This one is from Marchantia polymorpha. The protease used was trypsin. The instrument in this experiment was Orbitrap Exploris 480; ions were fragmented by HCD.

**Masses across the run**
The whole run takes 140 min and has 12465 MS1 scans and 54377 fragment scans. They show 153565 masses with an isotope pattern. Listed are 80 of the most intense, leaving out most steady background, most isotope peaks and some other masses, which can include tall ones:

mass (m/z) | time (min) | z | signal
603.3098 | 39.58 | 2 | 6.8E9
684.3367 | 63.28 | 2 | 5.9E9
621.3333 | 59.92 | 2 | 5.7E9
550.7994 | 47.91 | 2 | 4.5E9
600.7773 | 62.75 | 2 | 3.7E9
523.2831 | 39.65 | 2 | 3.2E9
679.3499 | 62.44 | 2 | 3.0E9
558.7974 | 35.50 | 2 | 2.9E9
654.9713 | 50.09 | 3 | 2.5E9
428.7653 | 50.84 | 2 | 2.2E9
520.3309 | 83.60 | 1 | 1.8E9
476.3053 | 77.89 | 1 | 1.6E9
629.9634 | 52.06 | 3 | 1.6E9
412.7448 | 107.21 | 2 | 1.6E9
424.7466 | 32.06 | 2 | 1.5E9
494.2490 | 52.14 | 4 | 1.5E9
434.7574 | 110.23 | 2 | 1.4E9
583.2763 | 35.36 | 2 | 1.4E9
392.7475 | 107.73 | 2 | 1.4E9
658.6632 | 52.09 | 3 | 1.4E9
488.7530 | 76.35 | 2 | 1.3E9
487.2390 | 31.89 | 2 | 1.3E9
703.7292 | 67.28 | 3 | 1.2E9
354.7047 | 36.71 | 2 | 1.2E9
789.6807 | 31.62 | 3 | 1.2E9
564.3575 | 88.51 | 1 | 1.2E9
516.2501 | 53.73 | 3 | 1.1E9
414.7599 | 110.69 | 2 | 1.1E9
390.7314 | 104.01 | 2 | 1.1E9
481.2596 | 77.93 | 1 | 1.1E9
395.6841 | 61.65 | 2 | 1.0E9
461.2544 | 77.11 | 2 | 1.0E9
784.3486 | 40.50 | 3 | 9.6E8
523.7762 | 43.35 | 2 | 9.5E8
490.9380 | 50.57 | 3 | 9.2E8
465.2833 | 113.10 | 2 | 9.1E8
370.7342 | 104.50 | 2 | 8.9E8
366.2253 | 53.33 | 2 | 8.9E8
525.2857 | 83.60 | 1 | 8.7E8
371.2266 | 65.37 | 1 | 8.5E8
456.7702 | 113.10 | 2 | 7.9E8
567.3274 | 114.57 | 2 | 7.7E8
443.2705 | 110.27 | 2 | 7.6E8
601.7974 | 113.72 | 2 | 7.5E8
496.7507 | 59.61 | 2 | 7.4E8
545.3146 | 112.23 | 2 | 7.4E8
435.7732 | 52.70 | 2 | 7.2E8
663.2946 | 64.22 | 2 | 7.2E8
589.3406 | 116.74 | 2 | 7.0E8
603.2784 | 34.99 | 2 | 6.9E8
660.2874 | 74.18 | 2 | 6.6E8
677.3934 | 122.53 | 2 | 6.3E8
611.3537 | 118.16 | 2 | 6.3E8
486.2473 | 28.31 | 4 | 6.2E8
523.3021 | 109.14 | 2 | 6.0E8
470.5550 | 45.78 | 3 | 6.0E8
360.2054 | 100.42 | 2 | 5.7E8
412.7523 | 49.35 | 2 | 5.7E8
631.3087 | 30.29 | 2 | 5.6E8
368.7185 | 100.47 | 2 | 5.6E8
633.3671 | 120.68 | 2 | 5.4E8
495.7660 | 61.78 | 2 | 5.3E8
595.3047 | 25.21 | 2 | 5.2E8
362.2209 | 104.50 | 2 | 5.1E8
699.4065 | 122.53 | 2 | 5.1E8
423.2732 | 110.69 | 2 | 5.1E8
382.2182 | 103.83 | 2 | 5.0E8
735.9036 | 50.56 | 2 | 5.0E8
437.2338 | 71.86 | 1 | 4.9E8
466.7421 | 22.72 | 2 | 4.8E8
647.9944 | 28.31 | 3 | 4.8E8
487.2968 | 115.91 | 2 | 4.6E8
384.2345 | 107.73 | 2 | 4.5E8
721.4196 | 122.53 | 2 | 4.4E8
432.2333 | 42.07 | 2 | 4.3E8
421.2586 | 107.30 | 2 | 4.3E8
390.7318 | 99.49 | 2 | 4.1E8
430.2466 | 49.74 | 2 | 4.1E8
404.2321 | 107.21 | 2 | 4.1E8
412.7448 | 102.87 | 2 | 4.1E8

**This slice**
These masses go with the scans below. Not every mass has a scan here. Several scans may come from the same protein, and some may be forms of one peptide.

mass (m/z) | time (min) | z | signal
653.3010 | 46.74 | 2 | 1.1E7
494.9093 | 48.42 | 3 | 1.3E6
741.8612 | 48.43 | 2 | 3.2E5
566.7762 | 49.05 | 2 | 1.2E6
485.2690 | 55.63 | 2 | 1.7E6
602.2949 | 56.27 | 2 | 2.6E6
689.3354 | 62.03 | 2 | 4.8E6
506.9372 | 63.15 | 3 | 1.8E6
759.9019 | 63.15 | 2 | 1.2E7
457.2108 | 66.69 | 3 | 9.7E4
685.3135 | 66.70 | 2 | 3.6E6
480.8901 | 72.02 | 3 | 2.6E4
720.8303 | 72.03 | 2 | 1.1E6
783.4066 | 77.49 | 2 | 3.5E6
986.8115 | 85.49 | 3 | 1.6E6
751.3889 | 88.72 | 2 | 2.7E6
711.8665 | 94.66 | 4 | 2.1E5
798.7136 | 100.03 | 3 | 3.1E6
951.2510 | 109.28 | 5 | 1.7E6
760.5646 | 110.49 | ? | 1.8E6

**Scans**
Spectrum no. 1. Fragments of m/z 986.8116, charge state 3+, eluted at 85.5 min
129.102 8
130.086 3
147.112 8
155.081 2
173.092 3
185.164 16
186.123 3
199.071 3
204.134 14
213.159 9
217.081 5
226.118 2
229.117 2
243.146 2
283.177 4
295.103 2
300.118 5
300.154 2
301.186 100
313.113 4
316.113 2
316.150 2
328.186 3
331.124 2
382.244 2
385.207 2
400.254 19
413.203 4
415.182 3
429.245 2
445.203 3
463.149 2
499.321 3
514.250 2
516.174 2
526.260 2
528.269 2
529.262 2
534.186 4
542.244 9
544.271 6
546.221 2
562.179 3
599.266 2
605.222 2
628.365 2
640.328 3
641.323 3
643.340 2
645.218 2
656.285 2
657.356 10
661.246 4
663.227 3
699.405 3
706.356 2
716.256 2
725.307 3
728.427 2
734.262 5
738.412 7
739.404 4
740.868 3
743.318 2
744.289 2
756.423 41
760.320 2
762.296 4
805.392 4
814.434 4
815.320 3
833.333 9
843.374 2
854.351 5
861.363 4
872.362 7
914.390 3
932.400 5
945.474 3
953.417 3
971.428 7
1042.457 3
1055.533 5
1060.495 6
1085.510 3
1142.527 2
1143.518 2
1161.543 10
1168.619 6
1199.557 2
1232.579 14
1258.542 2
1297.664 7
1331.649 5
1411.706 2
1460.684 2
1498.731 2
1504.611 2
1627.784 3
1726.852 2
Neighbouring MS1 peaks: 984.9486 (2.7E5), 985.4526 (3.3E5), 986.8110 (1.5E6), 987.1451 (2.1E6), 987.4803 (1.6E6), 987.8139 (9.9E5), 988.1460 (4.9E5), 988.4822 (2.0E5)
Shortlist:
1) LVDSNKVPSDLEGGSEVATDMDAEVVPGK (99%)
Annotated peaks:
m/z 301.19: y3
m/z 756.42: b7
m/z 400.25: y4
m/z 185.16: a2
m/z 1232.58: y12
m/z 204.13: y2
m/z 1161.54: y11
m/z 657.36: b6
m/z 213.16: b2
m/z 542.24: int(PSDLE)
m/z 147.11: y1
m/z 129.10: y1-H2O
m/z 738.41: b7-H2O
m/z 1297.66: b12
m/z 1168.62: b11
m/z 1060.50: y10
m/z 300.12: int(PSD)
m/z 1055.53: b10
m/z 217.08: int(SE)
m/z 1331.65: y13
m/z 413.20: int(PSDL)
m/z 814.43: y8
m/z 805.39: b16-H2O(2+)
m/z 739.40: b7-NH3
m/z 283.18: y3-H2O
m/z 415.18: int(DLEG)
m/z 699.41: y7
m/z 945.47: y9
m/z 199.07: int(SE-H2O)
m/z 1627.78: b16
m/z 173.09: int(AT)
m/z 640.33: b6-NH3
m/z 445.20: int(DSNK)
m/z 186.12: y2-H2O
m/z 499.32: y5
m/z 740.87: b15-H2O(2+)
m/z 328.19: b3
m/z 130.09: y1-NH3
m/z 331.12: int(EGGS)
m/z 463.15: int(TDMD)
m/z 155.08: int(PG)
m/z 229.12: int(DL)
m/z 529.26: b5
m/z 1726.85: b17
m/z 243.15: int(NK)
m/z 316.15: int(SDL)
m/z 300.15: int(LEG)
m/z 316.11: int(DAE)
m/z 429.25: int(SNKV)
m/z 1142.53: y23-H2O(2+)
m/z 706.36: b14(2+)
m/z 599.27: int(PSDLEG)
m/z 1411.71: b14
m/z 1498.73: b15
m/z 628.37: y6
m/z 1460.68: y14
m/z 382.24: y4-H2O
m/z 528.27: b10(2+)
m/z 728.43: a7

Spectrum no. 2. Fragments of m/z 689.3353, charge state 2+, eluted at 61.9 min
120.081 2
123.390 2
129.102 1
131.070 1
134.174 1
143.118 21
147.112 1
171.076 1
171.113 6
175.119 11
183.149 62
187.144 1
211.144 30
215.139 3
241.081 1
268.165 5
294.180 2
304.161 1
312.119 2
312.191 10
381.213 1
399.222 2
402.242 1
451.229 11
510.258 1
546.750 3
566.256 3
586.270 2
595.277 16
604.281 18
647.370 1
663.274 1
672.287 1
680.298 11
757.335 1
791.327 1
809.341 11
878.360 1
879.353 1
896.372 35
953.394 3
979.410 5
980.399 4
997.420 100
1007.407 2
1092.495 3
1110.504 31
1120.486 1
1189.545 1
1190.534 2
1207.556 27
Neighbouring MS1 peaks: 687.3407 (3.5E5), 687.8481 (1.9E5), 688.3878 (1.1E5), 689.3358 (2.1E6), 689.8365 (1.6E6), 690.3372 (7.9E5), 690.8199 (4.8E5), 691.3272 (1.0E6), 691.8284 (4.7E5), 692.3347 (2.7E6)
Shortlist:
1) AVPLTSENDFER (99%)
Annotated peaks:
m/z 997.42: y8
m/z 183.15: int(PL-CO)
m/z 896.37: y7
m/z 1110.50: y9
m/z 211.14: int(PL)
m/z 1207.56: y10
m/z 143.12: a2
m/z 604.28: y10(2+)
m/z 595.28: y10-H2O(2+)
m/z 680.30: y5
m/z 451.23: y3
m/z 809.34: y6
m/z 175.12: y1
m/z 312.19: int(PLT)
m/z 171.11: b2
m/z 268.17: b3
m/z 979.41: y8-H2O
m/z 980.40: y8-NH3
m/z 1092.50: y9-H2O
m/z 215.14: int(LT)
m/z 546.75: y9-H2O(2+)
m/z 566.26: y4
m/z 294.18: int(PLT-H2O)
m/z 120.08: immonium F
m/z 1190.53: y10-NH3
m/z 399.22: int(PLTS)
m/z 304.16: y2
m/z 1189.55: y10-H2O
m/z 791.33: y6-H2O
m/z 879.35: y7-NH3
m/z 878.36: y7-H2O
m/z 187.14: int(LT-CO)
m/z 663.27: y5-NH3

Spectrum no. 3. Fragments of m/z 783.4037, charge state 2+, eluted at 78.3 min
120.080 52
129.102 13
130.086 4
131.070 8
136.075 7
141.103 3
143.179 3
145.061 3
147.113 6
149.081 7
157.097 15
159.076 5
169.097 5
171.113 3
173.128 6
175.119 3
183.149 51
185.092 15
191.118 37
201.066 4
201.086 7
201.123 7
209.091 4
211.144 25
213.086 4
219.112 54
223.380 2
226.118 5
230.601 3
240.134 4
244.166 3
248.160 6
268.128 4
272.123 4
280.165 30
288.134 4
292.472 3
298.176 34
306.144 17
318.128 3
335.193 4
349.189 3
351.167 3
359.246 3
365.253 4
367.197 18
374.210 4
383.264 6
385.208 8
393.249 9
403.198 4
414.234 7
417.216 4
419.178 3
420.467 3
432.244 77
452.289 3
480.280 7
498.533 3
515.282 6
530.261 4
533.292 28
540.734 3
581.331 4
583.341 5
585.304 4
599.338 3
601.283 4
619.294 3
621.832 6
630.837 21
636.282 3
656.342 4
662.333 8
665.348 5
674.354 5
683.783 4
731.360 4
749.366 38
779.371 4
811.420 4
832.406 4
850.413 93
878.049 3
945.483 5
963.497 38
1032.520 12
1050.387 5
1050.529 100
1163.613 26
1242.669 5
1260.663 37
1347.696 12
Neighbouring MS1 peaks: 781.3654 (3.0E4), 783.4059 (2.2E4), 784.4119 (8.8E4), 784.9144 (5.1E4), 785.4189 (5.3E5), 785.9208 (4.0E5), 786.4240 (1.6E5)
Shortlist:
1) FASPLSITSETPSTK (99%)
Annotated peaks:
m/z 1050.53: y10
m/z 850.41: y8
m/z 432.24: y4
m/z 219.11: b2
m/z 120.08: immonium F
m/z 183.15: int(PL-CO)
m/z 963.50: y9
m/z 749.37: y7
m/z 191.12: a2
m/z 1260.66: y12
m/z 298.18: int(SPL)
m/z 280.17: int(SPL-H2O)
m/z 533.29: y5
m/z 1163.61: y11
m/z 211.14: int(PL)
m/z 630.84: y12(2+)
m/z 306.14: b3
m/z 185.09: int(SP)
m/z 157.10: int(SP-CO)
m/z 129.10: y1-H2O
m/z 1347.70: y13
m/z 1032.52: y10-H2O
m/z 385.21: int(SPLS)
m/z 662.33: y6
m/z 201.12: int(LS)
m/z 414.23: y4-H2O
m/z 515.28: y5-H2O
m/z 147.11: y1
m/z 173.13: int(LS-CO)
m/z 621.83: y12-H2O(2+)
m/z 248.16: y2
m/z 665.35: y13-H2O(2+)
m/z 159.08: int(AS)
m/z 674.35: y13(2+)
m/z 945.48: y9-H2O
m/z 585.30: b6-H2O
m/z 832.41: y8-H2O
m/z 288.13: b3-H2O
m/z 403.20: b4
m/z 335.19: y3
m/z 731.36: y7-H2O
m/z 130.09: y1-NH3
m/z 599.34: int(PLSITS)
m/z 318.13: int(TSE)
m/z 419.18: int(TSET)

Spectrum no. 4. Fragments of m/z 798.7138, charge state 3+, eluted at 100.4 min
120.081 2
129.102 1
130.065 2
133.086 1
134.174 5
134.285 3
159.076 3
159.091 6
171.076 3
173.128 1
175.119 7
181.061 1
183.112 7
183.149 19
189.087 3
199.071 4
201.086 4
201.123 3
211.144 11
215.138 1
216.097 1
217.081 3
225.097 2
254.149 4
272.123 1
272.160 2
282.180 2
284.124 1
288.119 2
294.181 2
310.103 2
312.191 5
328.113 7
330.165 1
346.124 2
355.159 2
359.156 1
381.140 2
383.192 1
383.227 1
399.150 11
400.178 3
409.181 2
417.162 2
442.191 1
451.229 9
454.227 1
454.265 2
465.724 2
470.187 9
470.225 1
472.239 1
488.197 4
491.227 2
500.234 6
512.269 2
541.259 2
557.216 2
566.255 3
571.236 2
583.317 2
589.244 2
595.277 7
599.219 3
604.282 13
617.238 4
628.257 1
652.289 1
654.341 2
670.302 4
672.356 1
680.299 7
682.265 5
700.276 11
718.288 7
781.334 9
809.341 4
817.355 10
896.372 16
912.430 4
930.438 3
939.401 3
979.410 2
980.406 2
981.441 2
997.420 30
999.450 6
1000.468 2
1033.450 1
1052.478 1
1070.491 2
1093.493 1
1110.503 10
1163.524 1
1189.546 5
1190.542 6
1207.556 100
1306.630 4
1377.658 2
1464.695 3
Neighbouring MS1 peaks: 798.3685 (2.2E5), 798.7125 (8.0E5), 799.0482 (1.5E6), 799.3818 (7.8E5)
Against scan 2, this peptide measures about 1016.46 Da heavier. Recurring here: that scan's y4, y5, y6, y7, y8, y9, y10 and y10(2+).
Shortlist:
1) ESEAAETVISAVPLTSENDFER (99%)
Annotated peaks:
m/z 1207.56: y10
m/z 997.42: y8
m/z 183.15: int(PL-CO)
m/z 896.37: y7
m/z 604.28: y10(2+)
m/z 211.14: int(PL)
m/z 399.15: b4-H2O
m/z 700.28: b7-H2O
m/z 1110.50: y9
m/z 817.36: b8
m/z 451.23: y3
m/z 470.19: b5-H2O
m/z 328.11: b3-H2O
m/z 718.29: b7
m/z 175.12: y1
m/z 680.30: y5
m/z 595.28: y10-H2O(2+)
m/z 183.11: int(TV-H2O)
m/z 1190.54: y10-H2O iso1
m/z 312.19: int(PLT)
m/z 1189.55: y10-H2O
m/z 809.34: y6
m/z 199.07: b2-H2O
m/z 201.09: int(EA)
m/z 488.20: b5
m/z 1306.63: y11
m/z 254.15: int(ISA-H2O)
m/z 912.43: b9-H2O
m/z 617.24: b6
m/z 566.26: y4
m/z 217.08: b2
m/z 1464.70: y13
m/z 201.12: int(TV)
m/z 930.44: b9
m/z 189.09: a2
m/z 159.08: int(SA)
m/z 1070.49: b11-H2O
m/z 417.16: b4
m/z 346.12: b3
m/z 288.12: int(SEA)
m/z 980.41: y8-H2O iso1
m/z 272.16: int(ISA)
m/z 120.08: immonium F
m/z 979.41: y8-H2O
m/z 1377.66: y12
m/z 589.24: a6
m/z 294.18: int(PLT-H2O)
m/z 272.12: int(EAA)
m/z 330.17: int(ETV)
m/z 173.13: int(TV-CO)
m/z 215.14: int(LT)
m/z 359.16: int(SEAA)

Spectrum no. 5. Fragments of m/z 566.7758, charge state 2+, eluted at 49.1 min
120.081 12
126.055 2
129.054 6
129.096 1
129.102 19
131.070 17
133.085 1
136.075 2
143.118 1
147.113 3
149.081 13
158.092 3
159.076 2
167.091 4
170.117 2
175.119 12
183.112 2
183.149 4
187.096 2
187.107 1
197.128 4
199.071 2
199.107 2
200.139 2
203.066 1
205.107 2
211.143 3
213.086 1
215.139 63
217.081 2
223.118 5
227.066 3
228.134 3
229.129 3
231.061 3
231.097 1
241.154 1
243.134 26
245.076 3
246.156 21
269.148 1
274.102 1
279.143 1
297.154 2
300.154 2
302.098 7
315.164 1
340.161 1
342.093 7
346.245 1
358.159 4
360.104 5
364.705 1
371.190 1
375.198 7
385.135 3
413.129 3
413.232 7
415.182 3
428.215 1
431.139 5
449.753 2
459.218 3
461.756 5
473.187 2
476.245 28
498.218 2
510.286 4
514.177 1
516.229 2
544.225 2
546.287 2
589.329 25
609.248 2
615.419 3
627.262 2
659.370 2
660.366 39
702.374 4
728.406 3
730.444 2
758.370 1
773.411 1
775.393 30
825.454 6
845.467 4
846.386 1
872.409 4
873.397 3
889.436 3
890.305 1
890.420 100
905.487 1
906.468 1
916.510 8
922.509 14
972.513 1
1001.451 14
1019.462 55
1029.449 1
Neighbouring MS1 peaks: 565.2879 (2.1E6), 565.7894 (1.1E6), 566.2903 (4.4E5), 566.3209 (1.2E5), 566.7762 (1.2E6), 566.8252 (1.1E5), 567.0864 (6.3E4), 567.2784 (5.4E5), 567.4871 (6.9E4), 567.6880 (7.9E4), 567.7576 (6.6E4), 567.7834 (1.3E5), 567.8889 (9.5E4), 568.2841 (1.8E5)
Shortlist:
1) IEDDALTEAR (99%)
Annotated peaks:
m/z 890.42: y8
m/z 215.14: a2
m/z 1019.46: y9
m/z 660.37: y6
m/z 775.39: y7
m/z 476.25: y4
m/z 243.13: b2
m/z 589.33: y5
m/z 246.16: y2
m/z 1001.45: y9-H2O
m/z 175.12: y1
m/z 302.10: int(DDA)
m/z 375.20: y3
m/z 342.09: int(EDD-H2O)
m/z 431.14: int(EDDA)
m/z 360.10: int(EDD)
m/z 872.41: y8-H2O
m/z 358.16: b3
m/z 158.09: y1-NH3
m/z 459.22: y4-NH3
m/z 873.40: y8-NH3
m/z 229.13: y2-NH3
m/z 227.07: int(ED-H2O)
m/z 231.06: int(DD)
m/z 415.18: int(DDAL)
m/z 245.08: int(ED)
m/z 473.19: b4
m/z 544.23: b5
m/z 516.23: a5
m/z 217.08: int(ED-CO)
m/z 300.15: int(DAL)
m/z 203.07: int(DD-CO)
m/z 213.09: int(TE-H2O)
m/z 231.10: int(TE)

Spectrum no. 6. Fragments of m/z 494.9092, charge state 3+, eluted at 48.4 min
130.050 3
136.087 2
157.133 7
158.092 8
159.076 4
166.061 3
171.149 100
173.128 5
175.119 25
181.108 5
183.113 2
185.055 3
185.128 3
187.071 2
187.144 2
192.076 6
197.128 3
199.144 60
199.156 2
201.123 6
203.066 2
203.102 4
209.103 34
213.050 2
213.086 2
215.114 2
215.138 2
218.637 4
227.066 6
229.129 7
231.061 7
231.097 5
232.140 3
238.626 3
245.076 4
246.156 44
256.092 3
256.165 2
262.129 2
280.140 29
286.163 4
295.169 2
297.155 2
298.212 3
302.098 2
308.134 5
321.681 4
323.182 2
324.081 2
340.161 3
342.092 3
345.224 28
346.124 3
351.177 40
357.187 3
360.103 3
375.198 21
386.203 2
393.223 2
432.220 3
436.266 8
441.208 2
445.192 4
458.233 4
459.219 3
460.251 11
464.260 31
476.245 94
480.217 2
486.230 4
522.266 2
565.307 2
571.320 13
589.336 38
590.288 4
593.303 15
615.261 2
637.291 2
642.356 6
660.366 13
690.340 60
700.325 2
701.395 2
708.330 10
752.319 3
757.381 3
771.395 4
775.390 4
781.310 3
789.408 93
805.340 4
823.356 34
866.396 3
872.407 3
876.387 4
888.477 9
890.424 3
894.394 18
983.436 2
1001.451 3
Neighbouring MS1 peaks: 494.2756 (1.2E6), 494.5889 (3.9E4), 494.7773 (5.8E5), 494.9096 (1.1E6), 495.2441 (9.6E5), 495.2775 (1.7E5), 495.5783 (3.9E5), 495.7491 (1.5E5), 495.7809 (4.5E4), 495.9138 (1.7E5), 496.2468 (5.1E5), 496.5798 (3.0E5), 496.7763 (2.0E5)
Relative to scan 5, the neutral mass is about 350.17 Da heavier. The peaks in common include scan 5's y1, y2, y3, y4, y6, y7 and y8. Moved by the same mass: scan 5's b2 to 593.30 (b6 here), b3 to 708.33 (b7 here), b4 to 823.36 (b8 here), b5 to 894.39 (b9 here).
Shortlist:
1) AHAAIEDDALTEAR (99%)
Annotated peaks:
m/z 476.25: y4
m/z 246.16: y2
m/z 351.18: b4
m/z 209.10: b2
m/z 823.36: b8
m/z 464.26: b5
m/z 280.14: b3
m/z 175.12: y1
m/z 375.20: y3
m/z 894.39: b9
m/z 593.30: b6
m/z 660.37: y6
m/z 571.32: y5-H2O
m/z 708.33: b7
m/z 158.09: y1-NH3
m/z 436.27: a5
m/z 229.13: y2-NH3
m/z 231.06: int(DD)
m/z 157.13: int(AI-CO)
m/z 642.36: y6-H2O
m/z 227.07: int(ED-H2O)
m/z 181.11: a2
m/z 231.10: int(TE)
m/z 203.10: int(TE-CO)
m/z 775.39: y7
m/z 805.34: b8-H2O
m/z 286.16: y5-H2O(2+)
m/z 159.08: int(DA-CO)
m/z 245.08: int(ED)
m/z 876.39: b9-H2O
m/z 458.23: y4-H2O
m/z 321.68: y6-H2O(2+)
m/z 459.22: y4-NH3
m/z 757.38: y7-H2O
m/z 360.10: int(EDD)
m/z 342.09: int(EDD-H2O)
m/z 357.19: y3-H2O
m/z 866.40: a9
m/z 872.41: y8-H2O
m/z 238.63: y4(2+)
m/z 890.42: y8
m/z 197.13: int(LT-H2O)
m/z 1001.45: y9-H2O
m/z 185.13: int(AI)
m/z 187.14: int(LT-CO)
m/z 262.13: b3-H2O
m/z 565.31: a6
m/z 213.09: int(TE-H2O)
m/z 215.14: int(LT)
m/z 393.22: int(HAAI)
m/z 297.16: b6(2+)
m/z 323.18: a4
m/z 187.07: int(DA)
m/z 256.17: int(AAI)
m/z 203.07: int(DD-CO)
m/z 295.17: y5(2+)
m/z 302.10: int(DDA)

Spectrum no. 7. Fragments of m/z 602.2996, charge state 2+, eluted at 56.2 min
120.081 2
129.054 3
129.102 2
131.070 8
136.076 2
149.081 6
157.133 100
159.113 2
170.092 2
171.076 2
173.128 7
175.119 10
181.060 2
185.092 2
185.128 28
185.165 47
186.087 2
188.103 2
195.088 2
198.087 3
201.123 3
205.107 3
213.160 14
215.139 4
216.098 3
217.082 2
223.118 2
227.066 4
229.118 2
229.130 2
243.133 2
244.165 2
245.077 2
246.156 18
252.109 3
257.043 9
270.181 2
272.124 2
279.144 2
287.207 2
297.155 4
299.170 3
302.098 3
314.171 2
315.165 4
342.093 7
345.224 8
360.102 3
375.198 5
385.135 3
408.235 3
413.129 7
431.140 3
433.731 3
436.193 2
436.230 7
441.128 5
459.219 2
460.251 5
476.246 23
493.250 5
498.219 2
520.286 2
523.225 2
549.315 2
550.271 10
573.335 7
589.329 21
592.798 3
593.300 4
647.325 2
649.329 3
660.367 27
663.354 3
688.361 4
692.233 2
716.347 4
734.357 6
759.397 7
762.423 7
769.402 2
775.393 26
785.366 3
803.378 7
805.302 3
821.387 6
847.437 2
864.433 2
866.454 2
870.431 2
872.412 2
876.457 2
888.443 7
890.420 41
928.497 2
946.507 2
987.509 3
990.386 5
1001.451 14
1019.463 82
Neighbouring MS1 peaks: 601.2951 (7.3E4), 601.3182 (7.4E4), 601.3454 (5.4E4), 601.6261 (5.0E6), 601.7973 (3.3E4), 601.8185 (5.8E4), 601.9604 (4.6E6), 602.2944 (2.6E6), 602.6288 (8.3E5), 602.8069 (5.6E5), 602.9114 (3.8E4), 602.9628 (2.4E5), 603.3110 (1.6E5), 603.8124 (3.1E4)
Compared with scan 5, the neutral mass is about 71.05 Da heavier. Recurring here: scan 5's y2, y3, y4, y5, y6, y7, y8 and y9.
Shortlist:
1) AIEDDALTEAR (90%)
Annotated peaks:
m/z 157.13: a2
m/z 1019.46: y9
m/z 890.42: y8
m/z 185.13: b2
m/z 660.37: y6
m/z 775.39: y7
m/z 476.25: y4
m/z 589.33: y5
m/z 246.16: y2
m/z 1001.45: y9-H2O
m/z 175.12: y1
m/z 342.09: int(EDD-H2O)
m/z 375.20: y3
m/z 215.14: int(LT)
m/z 227.07: int(ED-H2O)
m/z 360.10: int(EDD)
m/z 431.14: int(EDDA)
m/z 302.10: int(DDA)
m/z 459.22: y4-NH3
m/z 243.13: int(IE)
m/z 872.41: y8-H2O
m/z 217.08: int(ED-CO)
m/z 229.13: y2-NH3
m/z 245.08: int(ED)
m/z 314.17: b3

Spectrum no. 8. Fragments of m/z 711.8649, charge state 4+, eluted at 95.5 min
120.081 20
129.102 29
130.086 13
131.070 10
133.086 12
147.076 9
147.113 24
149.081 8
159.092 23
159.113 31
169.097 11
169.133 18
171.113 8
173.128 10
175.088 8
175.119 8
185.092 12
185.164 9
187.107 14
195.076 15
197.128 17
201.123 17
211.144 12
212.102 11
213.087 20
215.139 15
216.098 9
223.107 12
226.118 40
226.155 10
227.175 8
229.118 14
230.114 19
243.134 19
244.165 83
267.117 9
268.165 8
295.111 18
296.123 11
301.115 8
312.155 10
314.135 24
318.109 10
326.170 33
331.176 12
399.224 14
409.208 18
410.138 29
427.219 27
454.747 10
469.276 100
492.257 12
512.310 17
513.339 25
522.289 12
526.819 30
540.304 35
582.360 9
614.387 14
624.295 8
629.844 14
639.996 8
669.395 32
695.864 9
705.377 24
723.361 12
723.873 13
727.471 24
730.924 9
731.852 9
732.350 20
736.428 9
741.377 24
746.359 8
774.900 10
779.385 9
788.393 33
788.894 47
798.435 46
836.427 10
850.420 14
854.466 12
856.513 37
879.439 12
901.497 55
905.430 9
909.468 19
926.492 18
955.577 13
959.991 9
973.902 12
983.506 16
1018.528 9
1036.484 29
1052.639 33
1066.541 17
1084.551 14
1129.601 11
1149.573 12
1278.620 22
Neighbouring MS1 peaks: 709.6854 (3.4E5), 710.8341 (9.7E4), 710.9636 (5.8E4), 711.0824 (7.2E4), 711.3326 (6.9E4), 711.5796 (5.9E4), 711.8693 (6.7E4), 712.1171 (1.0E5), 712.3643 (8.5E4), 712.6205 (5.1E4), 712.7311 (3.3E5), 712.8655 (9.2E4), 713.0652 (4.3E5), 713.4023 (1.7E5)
Shortlist:
1) LPDTLPVASHVQMGELETQESIPQPK (99%)
Annotated peaks:
m/z 469.28: y4
m/z 244.17: y2
m/z 788.89: b15(2+) iso1
m/z 798.44: y7
m/z 540.30: b5
m/z 788.39: b15(2+)
m/z 326.17: b3
m/z 669.40: y6
m/z 129.10: y1-H2O
m/z 427.22: b4
m/z 147.11: y1
m/z 314.14: int(PDT)
m/z 409.21: b4-H2O
m/z 926.49: y8
m/z 512.31: a5
m/z 629.84: b12(2+)
m/z 399.22: a4
m/z 130.09: y1-NH3
m/z 723.87: b14(2+)
m/z 522.29: b5-H2O
m/z 211.14: b2
m/z 492.26: int(PVASH)
m/z 296.12: int(PDT-H2O)
m/z 454.75: y8-H2O(2+)
m/z 318.11: int(MGE)
m/z 226.16: y2-H2O
m/z 836.43: b16-NH3(2+)
m/z 959.99: b18(2+)
m/z 779.39: b15-H2O(2+)
m/z 582.36: y5
m/z 736.43: b7
m/z 268.17: int(PVA)
Apparently also in the isolation window: APTSPTSVIETPVEITPAVVK/3 at m/z 712.73, with b2 169.10, y5 513.34, y6 614.39, y7 727.47, b8 741.38, b9 854.47, y8 856.51, y9 955.58, b10 983.51, y10 1052.64, b11 1084.55

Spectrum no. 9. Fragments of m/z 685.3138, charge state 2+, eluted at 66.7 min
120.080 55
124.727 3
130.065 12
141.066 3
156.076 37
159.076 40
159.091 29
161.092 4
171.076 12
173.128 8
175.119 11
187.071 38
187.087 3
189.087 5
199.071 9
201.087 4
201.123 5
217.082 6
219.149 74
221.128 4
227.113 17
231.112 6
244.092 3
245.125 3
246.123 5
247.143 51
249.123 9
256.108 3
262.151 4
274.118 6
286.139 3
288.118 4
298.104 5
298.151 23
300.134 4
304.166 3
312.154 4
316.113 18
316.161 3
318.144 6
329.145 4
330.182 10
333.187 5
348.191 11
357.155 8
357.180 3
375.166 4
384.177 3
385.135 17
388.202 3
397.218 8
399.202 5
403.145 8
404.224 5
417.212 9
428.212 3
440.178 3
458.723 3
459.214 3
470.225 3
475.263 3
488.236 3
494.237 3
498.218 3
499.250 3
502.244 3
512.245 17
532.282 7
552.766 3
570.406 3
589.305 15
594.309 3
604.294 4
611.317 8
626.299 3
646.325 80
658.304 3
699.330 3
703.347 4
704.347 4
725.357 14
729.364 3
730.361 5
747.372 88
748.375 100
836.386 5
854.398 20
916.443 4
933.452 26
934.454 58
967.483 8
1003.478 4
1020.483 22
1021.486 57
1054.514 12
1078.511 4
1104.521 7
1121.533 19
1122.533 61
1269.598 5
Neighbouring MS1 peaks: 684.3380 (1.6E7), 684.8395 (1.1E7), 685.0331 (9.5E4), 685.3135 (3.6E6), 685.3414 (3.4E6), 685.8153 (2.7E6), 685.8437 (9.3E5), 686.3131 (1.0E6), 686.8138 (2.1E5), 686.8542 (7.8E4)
Shortlist:
1) DAESLENVDVAAH (99%)
Annotated peaks:
m/z 159.08: a2
m/z 187.07: b2
m/z 156.08: y1
m/z 298.15: y3
m/z 854.40: y8
m/z 316.11: b3
m/z 512.25: y5
m/z 385.14: b4-H2O
m/z 227.11: y2
m/z 725.36: y7
m/z 1054.51: y10
m/z 397.22: y4
m/z 611.32: y6
m/z 403.15: b4
m/z 967.48: y9
m/z 836.39: y8-H2O
m/z 298.10: b3-H2O
m/z 329.15: int(NVD)
m/z 288.12: a3
m/z 498.22: b5-H2O
m/z 286.14: int(DVA)
m/z 494.24: y5-H2O
m/z 428.21: int(NVDV)

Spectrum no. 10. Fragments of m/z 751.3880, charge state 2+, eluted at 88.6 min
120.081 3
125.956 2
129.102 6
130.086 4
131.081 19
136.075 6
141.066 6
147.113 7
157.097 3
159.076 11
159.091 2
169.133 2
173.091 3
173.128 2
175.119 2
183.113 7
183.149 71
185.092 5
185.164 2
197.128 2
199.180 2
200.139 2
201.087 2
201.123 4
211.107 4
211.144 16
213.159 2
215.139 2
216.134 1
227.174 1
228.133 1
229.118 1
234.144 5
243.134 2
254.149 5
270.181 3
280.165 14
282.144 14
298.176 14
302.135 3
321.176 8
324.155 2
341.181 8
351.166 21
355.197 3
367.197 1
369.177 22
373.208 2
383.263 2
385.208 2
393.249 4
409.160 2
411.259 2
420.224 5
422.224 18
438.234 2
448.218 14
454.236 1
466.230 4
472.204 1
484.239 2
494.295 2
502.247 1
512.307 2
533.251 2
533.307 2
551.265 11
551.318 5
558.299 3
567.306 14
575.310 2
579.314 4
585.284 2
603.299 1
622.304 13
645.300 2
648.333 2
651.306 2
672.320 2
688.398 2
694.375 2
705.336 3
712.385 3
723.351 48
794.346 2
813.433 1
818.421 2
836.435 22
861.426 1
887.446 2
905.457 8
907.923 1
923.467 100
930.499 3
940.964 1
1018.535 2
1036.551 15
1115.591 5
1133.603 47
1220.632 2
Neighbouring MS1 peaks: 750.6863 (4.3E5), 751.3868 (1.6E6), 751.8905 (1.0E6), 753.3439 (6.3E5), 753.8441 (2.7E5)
Shortlist:
1) [-17.0265]-QVASPISITAETSSK (99%)
Annotated peaks:
m/z 923.47: y9
m/z 183.15: int(PI-CO)
m/z 723.35: y7
m/z 1133.60: y11
m/z 369.18: b4
m/z 836.44: y8
m/z 351.17: b4-H2O
m/z 131.08: int(AS-CO)
m/z 422.22: y4
m/z 211.14: int(PI)
m/z 1036.55: y10
m/z 282.14: b3
m/z 280.17: int(SPI-H2O)
m/z 298.18: int(SPI)
m/z 567.31: y11(2+)
m/z 448.22: b5-H2O
m/z 622.30: y6
m/z 159.08: int(AS)
m/z 551.27: y5
m/z 341.18: a4
m/z 321.18: y3
m/z 905.46: y9-H2O
m/z 183.11: a2
m/z 147.11: y1
m/z 129.10: y1-H2O
m/z 141.07: int(AS-H2O)
m/z 185.09: int(SP)
m/z 234.14: y2
m/z 254.15: a3
m/z 1115.59: y11-H2O
m/z 551.32: a6
m/z 579.31: b6
m/z 130.09: y1-NH3
m/z 201.12: int(IS)
m/z 211.11: b2
m/z 466.23: b5
m/z 302.14: int(TAE)
m/z 157.10: int(SP-CO)
m/z 558.30: y11-H2O(2+)
m/z 173.09: int(TA)
m/z 355.20: int(VASP)
m/z 705.34: y7-H2O
m/z 533.25: y5-H2O
m/z 373.21: int(SITA)
m/z 173.13: int(IS-CO)
m/z 818.42: y8-H2O
m/z 385.21: int(SPIS)
m/z 648.33: b7-H2O
m/z 411.26: int(PISI)
m/z 201.09: int(AE)
m/z 1018.54: y10-H2O
m/z 215.14: int(IT)
m/z 197.13: int(IT-H2O)
m/z 1220.63: y12
m/z 512.31: int(PISIT)
m/z 438.23: a5
m/z 216.13: y2-H2O

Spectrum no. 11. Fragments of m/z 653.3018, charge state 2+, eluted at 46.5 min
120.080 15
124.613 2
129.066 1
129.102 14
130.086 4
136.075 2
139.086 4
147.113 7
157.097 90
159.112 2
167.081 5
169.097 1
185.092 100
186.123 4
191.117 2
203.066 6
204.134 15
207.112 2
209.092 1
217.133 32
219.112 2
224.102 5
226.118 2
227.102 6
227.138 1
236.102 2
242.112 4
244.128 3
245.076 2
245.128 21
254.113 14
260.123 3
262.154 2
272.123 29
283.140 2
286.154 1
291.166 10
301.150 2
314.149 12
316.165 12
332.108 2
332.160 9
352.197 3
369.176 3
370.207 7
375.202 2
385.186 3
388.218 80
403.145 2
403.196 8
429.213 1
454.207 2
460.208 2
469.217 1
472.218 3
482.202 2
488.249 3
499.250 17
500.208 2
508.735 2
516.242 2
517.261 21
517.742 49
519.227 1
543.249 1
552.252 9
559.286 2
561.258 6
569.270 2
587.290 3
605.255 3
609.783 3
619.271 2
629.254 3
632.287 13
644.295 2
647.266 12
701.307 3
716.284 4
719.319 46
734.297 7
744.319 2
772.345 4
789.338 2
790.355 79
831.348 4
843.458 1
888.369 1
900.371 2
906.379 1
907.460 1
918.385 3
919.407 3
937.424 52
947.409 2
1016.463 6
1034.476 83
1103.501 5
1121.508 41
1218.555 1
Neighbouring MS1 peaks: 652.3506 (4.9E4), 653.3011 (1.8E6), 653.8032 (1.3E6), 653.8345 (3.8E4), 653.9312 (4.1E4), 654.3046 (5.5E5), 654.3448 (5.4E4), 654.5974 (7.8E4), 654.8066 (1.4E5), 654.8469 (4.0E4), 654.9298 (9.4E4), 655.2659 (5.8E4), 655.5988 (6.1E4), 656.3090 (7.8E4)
Shortlist:
1) SPSPFASDEPSGK (99%)
Annotated peaks:
m/z 185.09: b2
m/z 157.10: a2
m/z 1034.48: y10
m/z 388.22: y4
m/z 790.36: y8
m/z 937.42: y9
m/z 517.74: y10(2+)
m/z 719.32: y7
m/z 1121.51: y11
m/z 217.13: int(PF-CO)
m/z 272.12: b3
m/z 517.26: y5
m/z 245.13: int(PF)
m/z 499.25: y5-H2O
m/z 204.13: y2
m/z 120.08: immonium F
m/z 254.11: b3-H2O
m/z 129.10: y1-H2O
m/z 632.29: y6
m/z 316.17: int(PFA)
m/z 647.27: int(PFASDE)
m/z 314.15: int(SPF-H2O)
m/z 291.17: y3
m/z 332.16: int(SPF)
m/z 552.25: y11-H2O(2+)
m/z 403.20: int(SPFA)
m/z 370.21: y4-H2O
m/z 147.11: y1
m/z 561.26: y11(2+)
m/z 203.07: int(SD)
m/z 227.10: int(EP)
m/z 1016.46: y10-H2O
m/z 167.08: b2-H2O
m/z 224.10: int(PSG-H2O)
m/z 1103.50: y11-H2O
m/z 772.35: y8-H2O
m/z 130.09: y1-NH3
m/z 242.11: int(PSG)
m/z 186.12: y2-H2O
m/z 919.41: y9-H2O
m/z 488.25: a5
m/z 918.39: b9
m/z 369.18: b4
m/z 701.31: y7-H2O
m/z 609.78: y12(2+)
m/z 244.13: a3
m/z 219.11: int(FA)
m/z 569.27: b6-H2O
m/z 332.11: int(SDE)
m/z 508.74: y10-H2O(2+)
m/z 191.12: int(FA-CO)
m/z 245.08: int(DE)
m/z 900.37: b9-H2O
m/z 403.15: int(ASDE)
m/z 789.34: b8
m/z 644.30: p-H2O(2+)
m/z 516.24: b5
m/z 460.21: y9-H2O(2+)
m/z 209.09: int(EP-H2O)
m/z 429.21: int(PSPF)
m/z 469.22: y9(2+)
m/z 1218.56: y12

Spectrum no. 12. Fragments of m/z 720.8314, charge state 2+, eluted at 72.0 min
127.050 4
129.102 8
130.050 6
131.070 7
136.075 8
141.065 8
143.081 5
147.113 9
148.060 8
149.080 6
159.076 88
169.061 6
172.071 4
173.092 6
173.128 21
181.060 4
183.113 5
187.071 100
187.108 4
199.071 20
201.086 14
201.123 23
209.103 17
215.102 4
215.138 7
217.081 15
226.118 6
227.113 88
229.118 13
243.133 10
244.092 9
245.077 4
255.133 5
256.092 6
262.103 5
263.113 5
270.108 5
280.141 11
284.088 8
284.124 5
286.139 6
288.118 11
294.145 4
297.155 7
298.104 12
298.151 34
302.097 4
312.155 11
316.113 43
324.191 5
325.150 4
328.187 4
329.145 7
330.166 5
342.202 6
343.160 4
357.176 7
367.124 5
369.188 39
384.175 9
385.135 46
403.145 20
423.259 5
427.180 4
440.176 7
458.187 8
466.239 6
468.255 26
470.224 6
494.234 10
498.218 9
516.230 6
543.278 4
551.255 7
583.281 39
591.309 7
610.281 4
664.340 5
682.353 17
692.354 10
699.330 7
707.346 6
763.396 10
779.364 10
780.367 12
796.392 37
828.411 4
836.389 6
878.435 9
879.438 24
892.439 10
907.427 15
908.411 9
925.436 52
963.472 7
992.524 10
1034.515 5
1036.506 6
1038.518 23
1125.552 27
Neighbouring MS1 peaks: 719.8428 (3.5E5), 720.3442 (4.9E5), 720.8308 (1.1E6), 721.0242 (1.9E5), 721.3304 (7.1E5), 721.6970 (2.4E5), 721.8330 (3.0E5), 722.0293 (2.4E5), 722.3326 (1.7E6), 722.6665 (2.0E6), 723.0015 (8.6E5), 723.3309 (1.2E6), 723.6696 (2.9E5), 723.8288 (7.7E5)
Relative to scan 9, the neutral mass is about 71.04 Da heavier. Shared peaks include scan 9's b2, b3 and b4. Shifted by that mass: that scan's y1 to 227.11 (y2 here), y2 to 298.15 (y3 here), y3 to 369.19 (y4 here), y4 to 468.26 (y5 here), y5 to 583.28 (y6 here).
Shortlist:
1) DAESLENVDVAAHA (99%)
Annotated peaks:
m/z 187.07: b2
m/z 227.11: y2
m/z 159.08: a2
m/z 925.44: y9
m/z 385.14: b4-H2O
m/z 316.11: b3
m/z 369.19: y4
m/z 583.28: y6
m/z 796.39: y8
m/z 298.15: y3
m/z 1125.55: y11
m/z 468.26: y5
m/z 201.12: int(SL)
m/z 1038.52: y10
m/z 173.13: int(SL-CO)
m/z 403.15: b4
m/z 199.07: int(ES-H2O)
m/z 209.10: y2-H2O
m/z 682.35: y7
m/z 217.08: int(ES)
m/z 907.43: y9-H2O
m/z 201.09: int(AE)
m/z 298.10: b3-H2O
m/z 312.16: int(ESL-H2O)
m/z 280.14: y3-H2O
m/z 288.12: a3
m/z 779.36: y8-NH3
m/z 243.13: int(LE)
m/z 908.41: y9-NH3
m/z 498.22: b5-H2O
m/z 244.09: int(EN)
m/z 458.19: int(ENVD)
m/z 357.18: int(LEN)
m/z 329.15: int(NVD)
m/z 215.14: int(LE-CO)
m/z 516.23: b5
m/z 286.14: int(DVA)
m/z 173.09: int(AE-CO)
m/z 169.06: b2-H2O
m/z 330.17: int(ESL)
m/z 143.08: int(AA)
m/z 183.11: int(SL-H2O)
m/z 664.34: y7-H2O
m/z 215.10: int(VD)
m/z 325.15: int(ENV-H2O)
m/z 187.11: int(VD-CO)
m/z 343.16: int(ENV)

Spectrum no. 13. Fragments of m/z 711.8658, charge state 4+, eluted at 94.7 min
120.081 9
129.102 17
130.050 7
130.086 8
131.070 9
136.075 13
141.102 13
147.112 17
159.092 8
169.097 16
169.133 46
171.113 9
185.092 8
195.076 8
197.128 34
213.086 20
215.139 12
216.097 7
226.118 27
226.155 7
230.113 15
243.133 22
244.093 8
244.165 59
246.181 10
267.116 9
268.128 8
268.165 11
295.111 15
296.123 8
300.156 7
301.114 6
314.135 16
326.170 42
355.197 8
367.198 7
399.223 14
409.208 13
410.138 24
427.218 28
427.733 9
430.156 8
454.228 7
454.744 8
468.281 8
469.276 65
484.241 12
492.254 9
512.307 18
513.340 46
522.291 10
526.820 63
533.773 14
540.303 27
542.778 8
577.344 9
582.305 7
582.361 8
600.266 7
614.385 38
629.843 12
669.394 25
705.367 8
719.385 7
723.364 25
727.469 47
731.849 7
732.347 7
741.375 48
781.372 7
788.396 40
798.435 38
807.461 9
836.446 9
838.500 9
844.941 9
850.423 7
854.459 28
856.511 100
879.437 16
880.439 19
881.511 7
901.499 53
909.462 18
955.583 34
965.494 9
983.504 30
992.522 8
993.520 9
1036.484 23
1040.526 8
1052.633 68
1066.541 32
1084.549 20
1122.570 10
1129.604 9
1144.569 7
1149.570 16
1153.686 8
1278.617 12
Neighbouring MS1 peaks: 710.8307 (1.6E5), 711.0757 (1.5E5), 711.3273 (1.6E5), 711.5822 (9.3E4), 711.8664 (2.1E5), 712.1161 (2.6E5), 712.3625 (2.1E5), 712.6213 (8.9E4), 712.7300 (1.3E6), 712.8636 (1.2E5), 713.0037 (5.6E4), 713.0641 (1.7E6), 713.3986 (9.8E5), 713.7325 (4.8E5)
Same precursor as scan 8. Recurring here: that scan's b12(2+), b15(2+), y1, y2, y4, y5, y6 and y7.
Shortlist:
1) LPDTLPVASHVQMGELETQESIPQPK (99%)
Annotated peaks:
m/z 469.28: y4
m/z 244.17: y2
m/z 326.17: b3
m/z 788.40: b15(2+)
m/z 798.44: y7
m/z 427.22: b4
m/z 540.30: b5
m/z 669.39: y6
m/z 512.31: a5
m/z 909.46: b17(2+)
m/z 147.11: y1
m/z 129.10: y1-H2O
m/z 314.14: int(PDT)
m/z 399.22: a4
m/z 409.21: b4-H2O
m/z 629.84: b12(2+)
m/z 268.17: int(PVA)
m/z 522.29: b5-H2O
m/z 492.25: int(PVASH)
m/z 807.46: b8
m/z 844.94: b16(2+)
m/z 454.74: y8-H2O(2+)
m/z 582.36: y5
m/z 296.12: int(PDT-H2O)
m/z 355.20: y3-NH3
m/z 130.09: y1-NH3
m/z 226.16: y2-H2O
m/z 1144.57: y21-NH3(2+)
m/z 300.16: int(GEL)
Apparently also in the isolation window: APTSPTSVIETPVEITPAVVK/3 at m/z 712.73, with b2 169.10, y2 246.18, b5 454.23, y5 513.34, y6 614.39, y7 727.47, b8 741.38, b9 854.46, y8 856.51, y9 955.58, b10 983.50, y10 1052.63, b11 1084.55, y11 1153.69

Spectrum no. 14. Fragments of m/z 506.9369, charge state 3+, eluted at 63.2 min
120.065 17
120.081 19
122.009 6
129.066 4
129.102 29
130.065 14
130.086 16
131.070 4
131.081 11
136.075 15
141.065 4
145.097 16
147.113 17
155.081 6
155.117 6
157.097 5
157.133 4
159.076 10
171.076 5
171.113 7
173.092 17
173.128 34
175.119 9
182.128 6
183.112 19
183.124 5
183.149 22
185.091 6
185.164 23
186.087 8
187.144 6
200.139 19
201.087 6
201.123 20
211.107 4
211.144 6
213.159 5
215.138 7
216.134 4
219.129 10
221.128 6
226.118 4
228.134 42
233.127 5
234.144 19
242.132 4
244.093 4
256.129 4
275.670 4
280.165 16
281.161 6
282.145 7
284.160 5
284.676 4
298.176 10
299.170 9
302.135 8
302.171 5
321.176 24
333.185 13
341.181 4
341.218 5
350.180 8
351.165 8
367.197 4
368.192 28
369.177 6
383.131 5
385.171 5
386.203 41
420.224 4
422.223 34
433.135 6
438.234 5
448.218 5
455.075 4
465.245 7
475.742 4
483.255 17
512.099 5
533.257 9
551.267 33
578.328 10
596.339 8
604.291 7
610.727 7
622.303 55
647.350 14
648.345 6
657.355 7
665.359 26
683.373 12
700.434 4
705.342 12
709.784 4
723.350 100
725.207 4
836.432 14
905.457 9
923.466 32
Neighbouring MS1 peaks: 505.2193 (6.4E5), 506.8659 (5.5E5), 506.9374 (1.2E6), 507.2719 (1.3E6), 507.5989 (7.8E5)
Against scan 10, this peptide measures about 17.03 Da heavier. Shared peaks include scan 10's y2, y3, y4, y5, y6, y7, y8 and y9. Moved by the same mass: scan 10's b2 to 228.13, b3 to 299.17, b4 to 386.20, b5 to 483.26, b6 to 596.34.
Shortlist:
1) QVASPISITAETSSK (99%)
Annotated peaks:
m/z 723.35: y7
m/z 622.30: y6
m/z 228.13: b2
m/z 386.20: b4
m/z 422.22: y4
m/z 173.13: int(IS-CO)
m/z 551.27: y5
m/z 923.47: y9
m/z 129.10: y1-H2O
m/z 368.19: b4-H2O
m/z 665.36: b7-H2O
m/z 321.18: y3
m/z 183.15: int(PI-CO)
m/z 201.12: int(IS)
m/z 200.14: a2
m/z 183.11: int(IS-H2O)
m/z 234.14: y2
m/z 147.11: y1
m/z 483.26: b5
m/z 173.09: int(TA)
m/z 130.09: y1-NH3
m/z 280.17: int(SPI-H2O)
m/z 145.10: int(TA-CO)
m/z 836.43: y8
m/z 683.37: b7
m/z 705.34: y7-H2O
m/z 131.08: int(AS-CO)
m/z 298.18: int(SPI)
m/z 159.08: int(AS)
m/z 578.33: b6-H2O
m/z 533.26: y5-H2O
m/z 299.17: b3
m/z 905.46: y9-H2O
m/z 302.14: int(TAE)
m/z 596.34: b6
m/z 604.29: y6-H2O
m/z 215.14: int(IT)
m/z 465.25: b5-H2O
m/z 171.11: int(VA)
m/z 282.15: b3-NH3
m/z 369.18: b4-NH3
m/z 201.09: int(AE)
m/z 211.14: int(PI)
m/z 185.09: int(SP)
m/z 281.16: b3-H2O
m/z 187.14: int(IT-CO)
m/z 155.08: int(TA-H2O)
m/z 284.16: int(SIT-H2O)
m/z 302.17: int(SIT)
m/z 157.10: int(SP-CO)
m/z 141.07: int(AS-H2O)
m/z 216.13: y2-H2O
m/z 211.11: b2-NH3
m/z 256.13: int(ASP)

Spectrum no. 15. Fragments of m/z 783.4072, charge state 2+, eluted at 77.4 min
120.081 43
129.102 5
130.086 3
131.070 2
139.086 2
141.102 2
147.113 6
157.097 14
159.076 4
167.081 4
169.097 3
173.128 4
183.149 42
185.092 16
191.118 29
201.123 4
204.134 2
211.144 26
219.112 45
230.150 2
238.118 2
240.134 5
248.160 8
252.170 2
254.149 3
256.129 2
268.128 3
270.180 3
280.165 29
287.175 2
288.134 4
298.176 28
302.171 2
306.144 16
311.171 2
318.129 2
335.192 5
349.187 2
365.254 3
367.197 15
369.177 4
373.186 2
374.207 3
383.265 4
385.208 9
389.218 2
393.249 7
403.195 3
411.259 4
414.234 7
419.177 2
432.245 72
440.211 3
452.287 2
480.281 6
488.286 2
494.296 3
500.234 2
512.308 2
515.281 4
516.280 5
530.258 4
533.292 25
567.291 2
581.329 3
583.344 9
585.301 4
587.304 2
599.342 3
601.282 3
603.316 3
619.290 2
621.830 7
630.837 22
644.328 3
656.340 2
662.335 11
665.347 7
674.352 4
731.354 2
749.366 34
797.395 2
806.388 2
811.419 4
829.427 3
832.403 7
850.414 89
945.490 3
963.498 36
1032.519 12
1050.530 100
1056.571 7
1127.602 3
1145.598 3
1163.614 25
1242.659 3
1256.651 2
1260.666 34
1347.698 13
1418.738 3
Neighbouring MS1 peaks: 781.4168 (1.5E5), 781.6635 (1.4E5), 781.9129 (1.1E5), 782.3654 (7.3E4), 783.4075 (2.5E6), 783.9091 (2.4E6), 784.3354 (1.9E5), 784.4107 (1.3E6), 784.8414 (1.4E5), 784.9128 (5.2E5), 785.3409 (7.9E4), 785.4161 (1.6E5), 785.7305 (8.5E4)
The same precursor as scan 3. The peaks in common include scan 3's y8, y9, y10, y11, y12, y12(2+), y13 and y13(2+).
Shortlist:
1) FASPLSITSETPSTK (99%)
Annotated peaks:
m/z 1050.53: y10
m/z 850.41: y8
m/z 432.25: y4
m/z 219.11: b2
m/z 120.08: immonium F
m/z 183.15: int(PL-CO)
m/z 963.50: y9
m/z 749.37: y7
m/z 1260.67: y12
m/z 191.12: a2
m/z 280.17: int(SPL-H2O)
m/z 298.18: int(SPL)
m/z 211.14: int(PL)
m/z 1163.61: y11
m/z 533.29: y5
m/z 630.84: y12(2+)
m/z 185.09: int(SP)
m/z 306.14: b3
m/z 157.10: int(SP-CO)
m/z 1347.70: y13
m/z 1032.52: y10-H2O
m/z 662.34: y6
m/z 385.21: int(SPLS)
m/z 248.16: y2
m/z 621.83: y12-H2O(2+)
m/z 665.35: y13-H2O(2+)
m/z 832.40: y8-H2O
m/z 414.23: y4-H2O
m/z 147.11: y1
m/z 516.28: b5
m/z 129.10: y1-H2O
m/z 335.19: y3
m/z 159.08: int(AS)
m/z 288.13: b3-H2O
m/z 411.26: int(PLSI)
m/z 674.35: y13(2+)
m/z 167.08: int(SP-H2O)
m/z 515.28: y5-H2O
m/z 173.13: int(LS-CO)
m/z 201.12: int(LS)
m/z 585.30: b6-H2O
m/z 130.09: y1-NH3
m/z 945.49: y9-H2O
m/z 1242.66: y12-H2O
m/z 644.33: y6-H2O
m/z 1145.60: y11-H2O
m/z 403.20: b4
m/z 599.34: int(PLSITS)
m/z 603.32: b6
m/z 1418.74: y14
m/z 238.12: int(ASP-H2O)
m/z 318.13: int(TSE)
m/z 419.18: int(TSET)
m/z 731.35: y7-H2O
m/z 488.29: a5
m/z 256.13: int(ASP)
m/z 512.31: int(PLSIT)
m/z 230.15: y2-H2O
m/z 302.17: int(SIT)

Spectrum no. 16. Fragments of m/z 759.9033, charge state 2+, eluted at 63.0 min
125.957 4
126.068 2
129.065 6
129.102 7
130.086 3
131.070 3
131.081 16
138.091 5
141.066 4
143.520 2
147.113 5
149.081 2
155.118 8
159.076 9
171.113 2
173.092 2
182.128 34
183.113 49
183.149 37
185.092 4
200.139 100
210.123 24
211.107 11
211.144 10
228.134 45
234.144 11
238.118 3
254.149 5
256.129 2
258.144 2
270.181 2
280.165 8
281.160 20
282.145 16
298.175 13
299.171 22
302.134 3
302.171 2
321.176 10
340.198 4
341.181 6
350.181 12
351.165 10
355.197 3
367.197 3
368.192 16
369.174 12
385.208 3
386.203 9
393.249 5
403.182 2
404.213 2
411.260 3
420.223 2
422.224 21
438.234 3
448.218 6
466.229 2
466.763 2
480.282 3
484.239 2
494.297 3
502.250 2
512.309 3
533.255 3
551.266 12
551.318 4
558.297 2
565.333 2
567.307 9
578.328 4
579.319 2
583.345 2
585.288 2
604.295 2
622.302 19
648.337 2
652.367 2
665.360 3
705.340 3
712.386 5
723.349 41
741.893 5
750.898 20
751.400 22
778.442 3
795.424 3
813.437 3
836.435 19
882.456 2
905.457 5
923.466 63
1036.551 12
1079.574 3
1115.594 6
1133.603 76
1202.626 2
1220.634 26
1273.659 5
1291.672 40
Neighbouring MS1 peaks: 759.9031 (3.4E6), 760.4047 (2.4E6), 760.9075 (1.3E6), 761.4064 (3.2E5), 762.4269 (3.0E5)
Same neutral mass as scan 14, in a different charge state and at about the same time. Recurring here: scan 14's y2, y3, y4, y5, y6, y7, y8 and y9.
Shortlist:
1) QVASPISITAETSSK (99%)
Annotated peaks:
m/z 200.14: a2
m/z 1133.60: y11
m/z 923.47: y9
m/z 228.13: b2
m/z 723.35: y7
m/z 1291.67: y13
m/z 183.15: int(PI-CO)
m/z 1220.63: y12
m/z 210.12: b2-H2O
m/z 299.17: b3
m/z 751.40: p-H2O(2+) iso1
m/z 422.22: y4
m/z 281.16: b3-H2O
m/z 750.90: p-H2O(2+)
m/z 622.30: y6
m/z 836.44: y8
m/z 282.15: b3-NH3
m/z 368.19: b4-H2O
m/z 131.08: int(AS-CO)
m/z 298.18: int(SPI)
m/z 551.27: y5
m/z 1036.55: y10
m/z 369.17: b4-NH3
m/z 211.11: b2-NH3
m/z 234.14: y2
m/z 211.14: int(PI)
m/z 321.18: y3
m/z 159.08: int(AS)
m/z 386.20: b4
m/z 567.31: y11(2+)
m/z 280.17: int(SPI-H2O)
m/z 129.10: y1-H2O
m/z 1115.59: y11-H2O
m/z 147.11: y1
m/z 905.46: y9-H2O
m/z 1273.66: y13-H2O
m/z 141.07: int(AS-H2O)
m/z 185.09: int(SP)
m/z 578.33: b6-H2O
m/z 302.13: int(TAE)
m/z 778.44: b8-H2O
m/z 130.09: y1-NH3
m/z 512.31: int(PISIT)
m/z 705.34: y7-H2O
m/z 1079.57: b11-H2O
m/z 533.26: y5-H2O
m/z 238.12: int(ASP-H2O)
m/z 411.26: int(PISI)
m/z 355.20: int(VASP)
m/z 665.36: b7-H2O
m/z 385.21: int(SPIS)
m/z 1202.63: y12-H2O
m/z 302.17: int(SIT)
m/z 579.32: b6-NH3
m/z 403.18: int(TAET)
m/z 258.14: int(VAS)
m/z 256.13: int(ASP)
m/z 604.30: y6-H2O
m/z 466.23: b5-NH3
m/z 558.30: y11-H2O(2+)
m/z 404.21: y4-H2O
m/z 583.35: int(PISITA)
m/z 173.09: int(TA)
m/z 171.11: int(VA)

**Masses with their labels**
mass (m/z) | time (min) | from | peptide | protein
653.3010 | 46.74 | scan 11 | SPSPFASDEPSGK | Uncharacterized protein (A0A176VWK6)
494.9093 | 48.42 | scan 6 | AHAAIEDDALTEAR | Uncharacterized protein (A0A176VWK6)
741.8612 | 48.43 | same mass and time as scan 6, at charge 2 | AHAAIEDDALTEAR | Uncharacterized protein (A0A176VWK6)
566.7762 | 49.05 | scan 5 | IEDDALTEAR | Uncharacterized protein (A0A176VWK6)
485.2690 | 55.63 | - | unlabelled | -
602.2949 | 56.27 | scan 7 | AIEDDALTEAR | Uncharacterized protein (A0A176VWK6)
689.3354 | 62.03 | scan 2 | AVPLTSENDFER | Uncharacterized protein (A0A176VWK6)
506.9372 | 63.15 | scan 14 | QVASPISITAETSSK | Uncharacterized protein (A0A176VWK6)
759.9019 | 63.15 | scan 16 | QVASPISITAETSSK | Uncharacterized protein (A0A176VWK6)
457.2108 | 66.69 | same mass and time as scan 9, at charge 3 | DAESLENVDVAAH | Uncharacterized protein (A0A176VWK6)
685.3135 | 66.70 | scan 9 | DAESLENVDVAAH | Uncharacterized protein (A0A176VWK6)
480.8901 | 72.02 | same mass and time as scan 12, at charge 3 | DAESLENVDVAAHA | Uncharacterized protein (A0A176VWK6)
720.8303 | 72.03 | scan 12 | DAESLENVDVAAHA | Uncharacterized protein (A0A176VWK6)
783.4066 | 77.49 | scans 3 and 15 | FASPLSITSETPSTK | Uncharacterized protein (A0A176VWK6)
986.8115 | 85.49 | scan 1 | LVDSNKVPSDLEGGSEVATDMDAEVVPGK | Uncharacterized protein (A0A176VWK6)
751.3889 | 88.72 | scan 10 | [-17.0265]-QVASPISITAETSSK | Uncharacterized protein (A0A176VWK6)
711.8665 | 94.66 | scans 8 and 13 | LPDTLPVASHVQMGELETQESIPQPK | Uncharacterized protein (A0A176VWK6)
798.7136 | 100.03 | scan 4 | ESEAAETVISAVPLTSENDFER | Uncharacterized protein (A0A176VWK6)
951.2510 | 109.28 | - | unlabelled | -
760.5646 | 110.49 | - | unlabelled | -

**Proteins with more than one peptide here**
- Scans 1, 2, 3, 4, 5, 6, 7, 8, 9, 10, 11, 12, 13, 14, 15 and 16: 12 peptides of Uncharacterized protein (AXG93_1823s1020, A0A176VWK6). These scans cover residues 1293-1307, 1319-1355, 1367-1404 and 1416-1470 of its 1905 residues.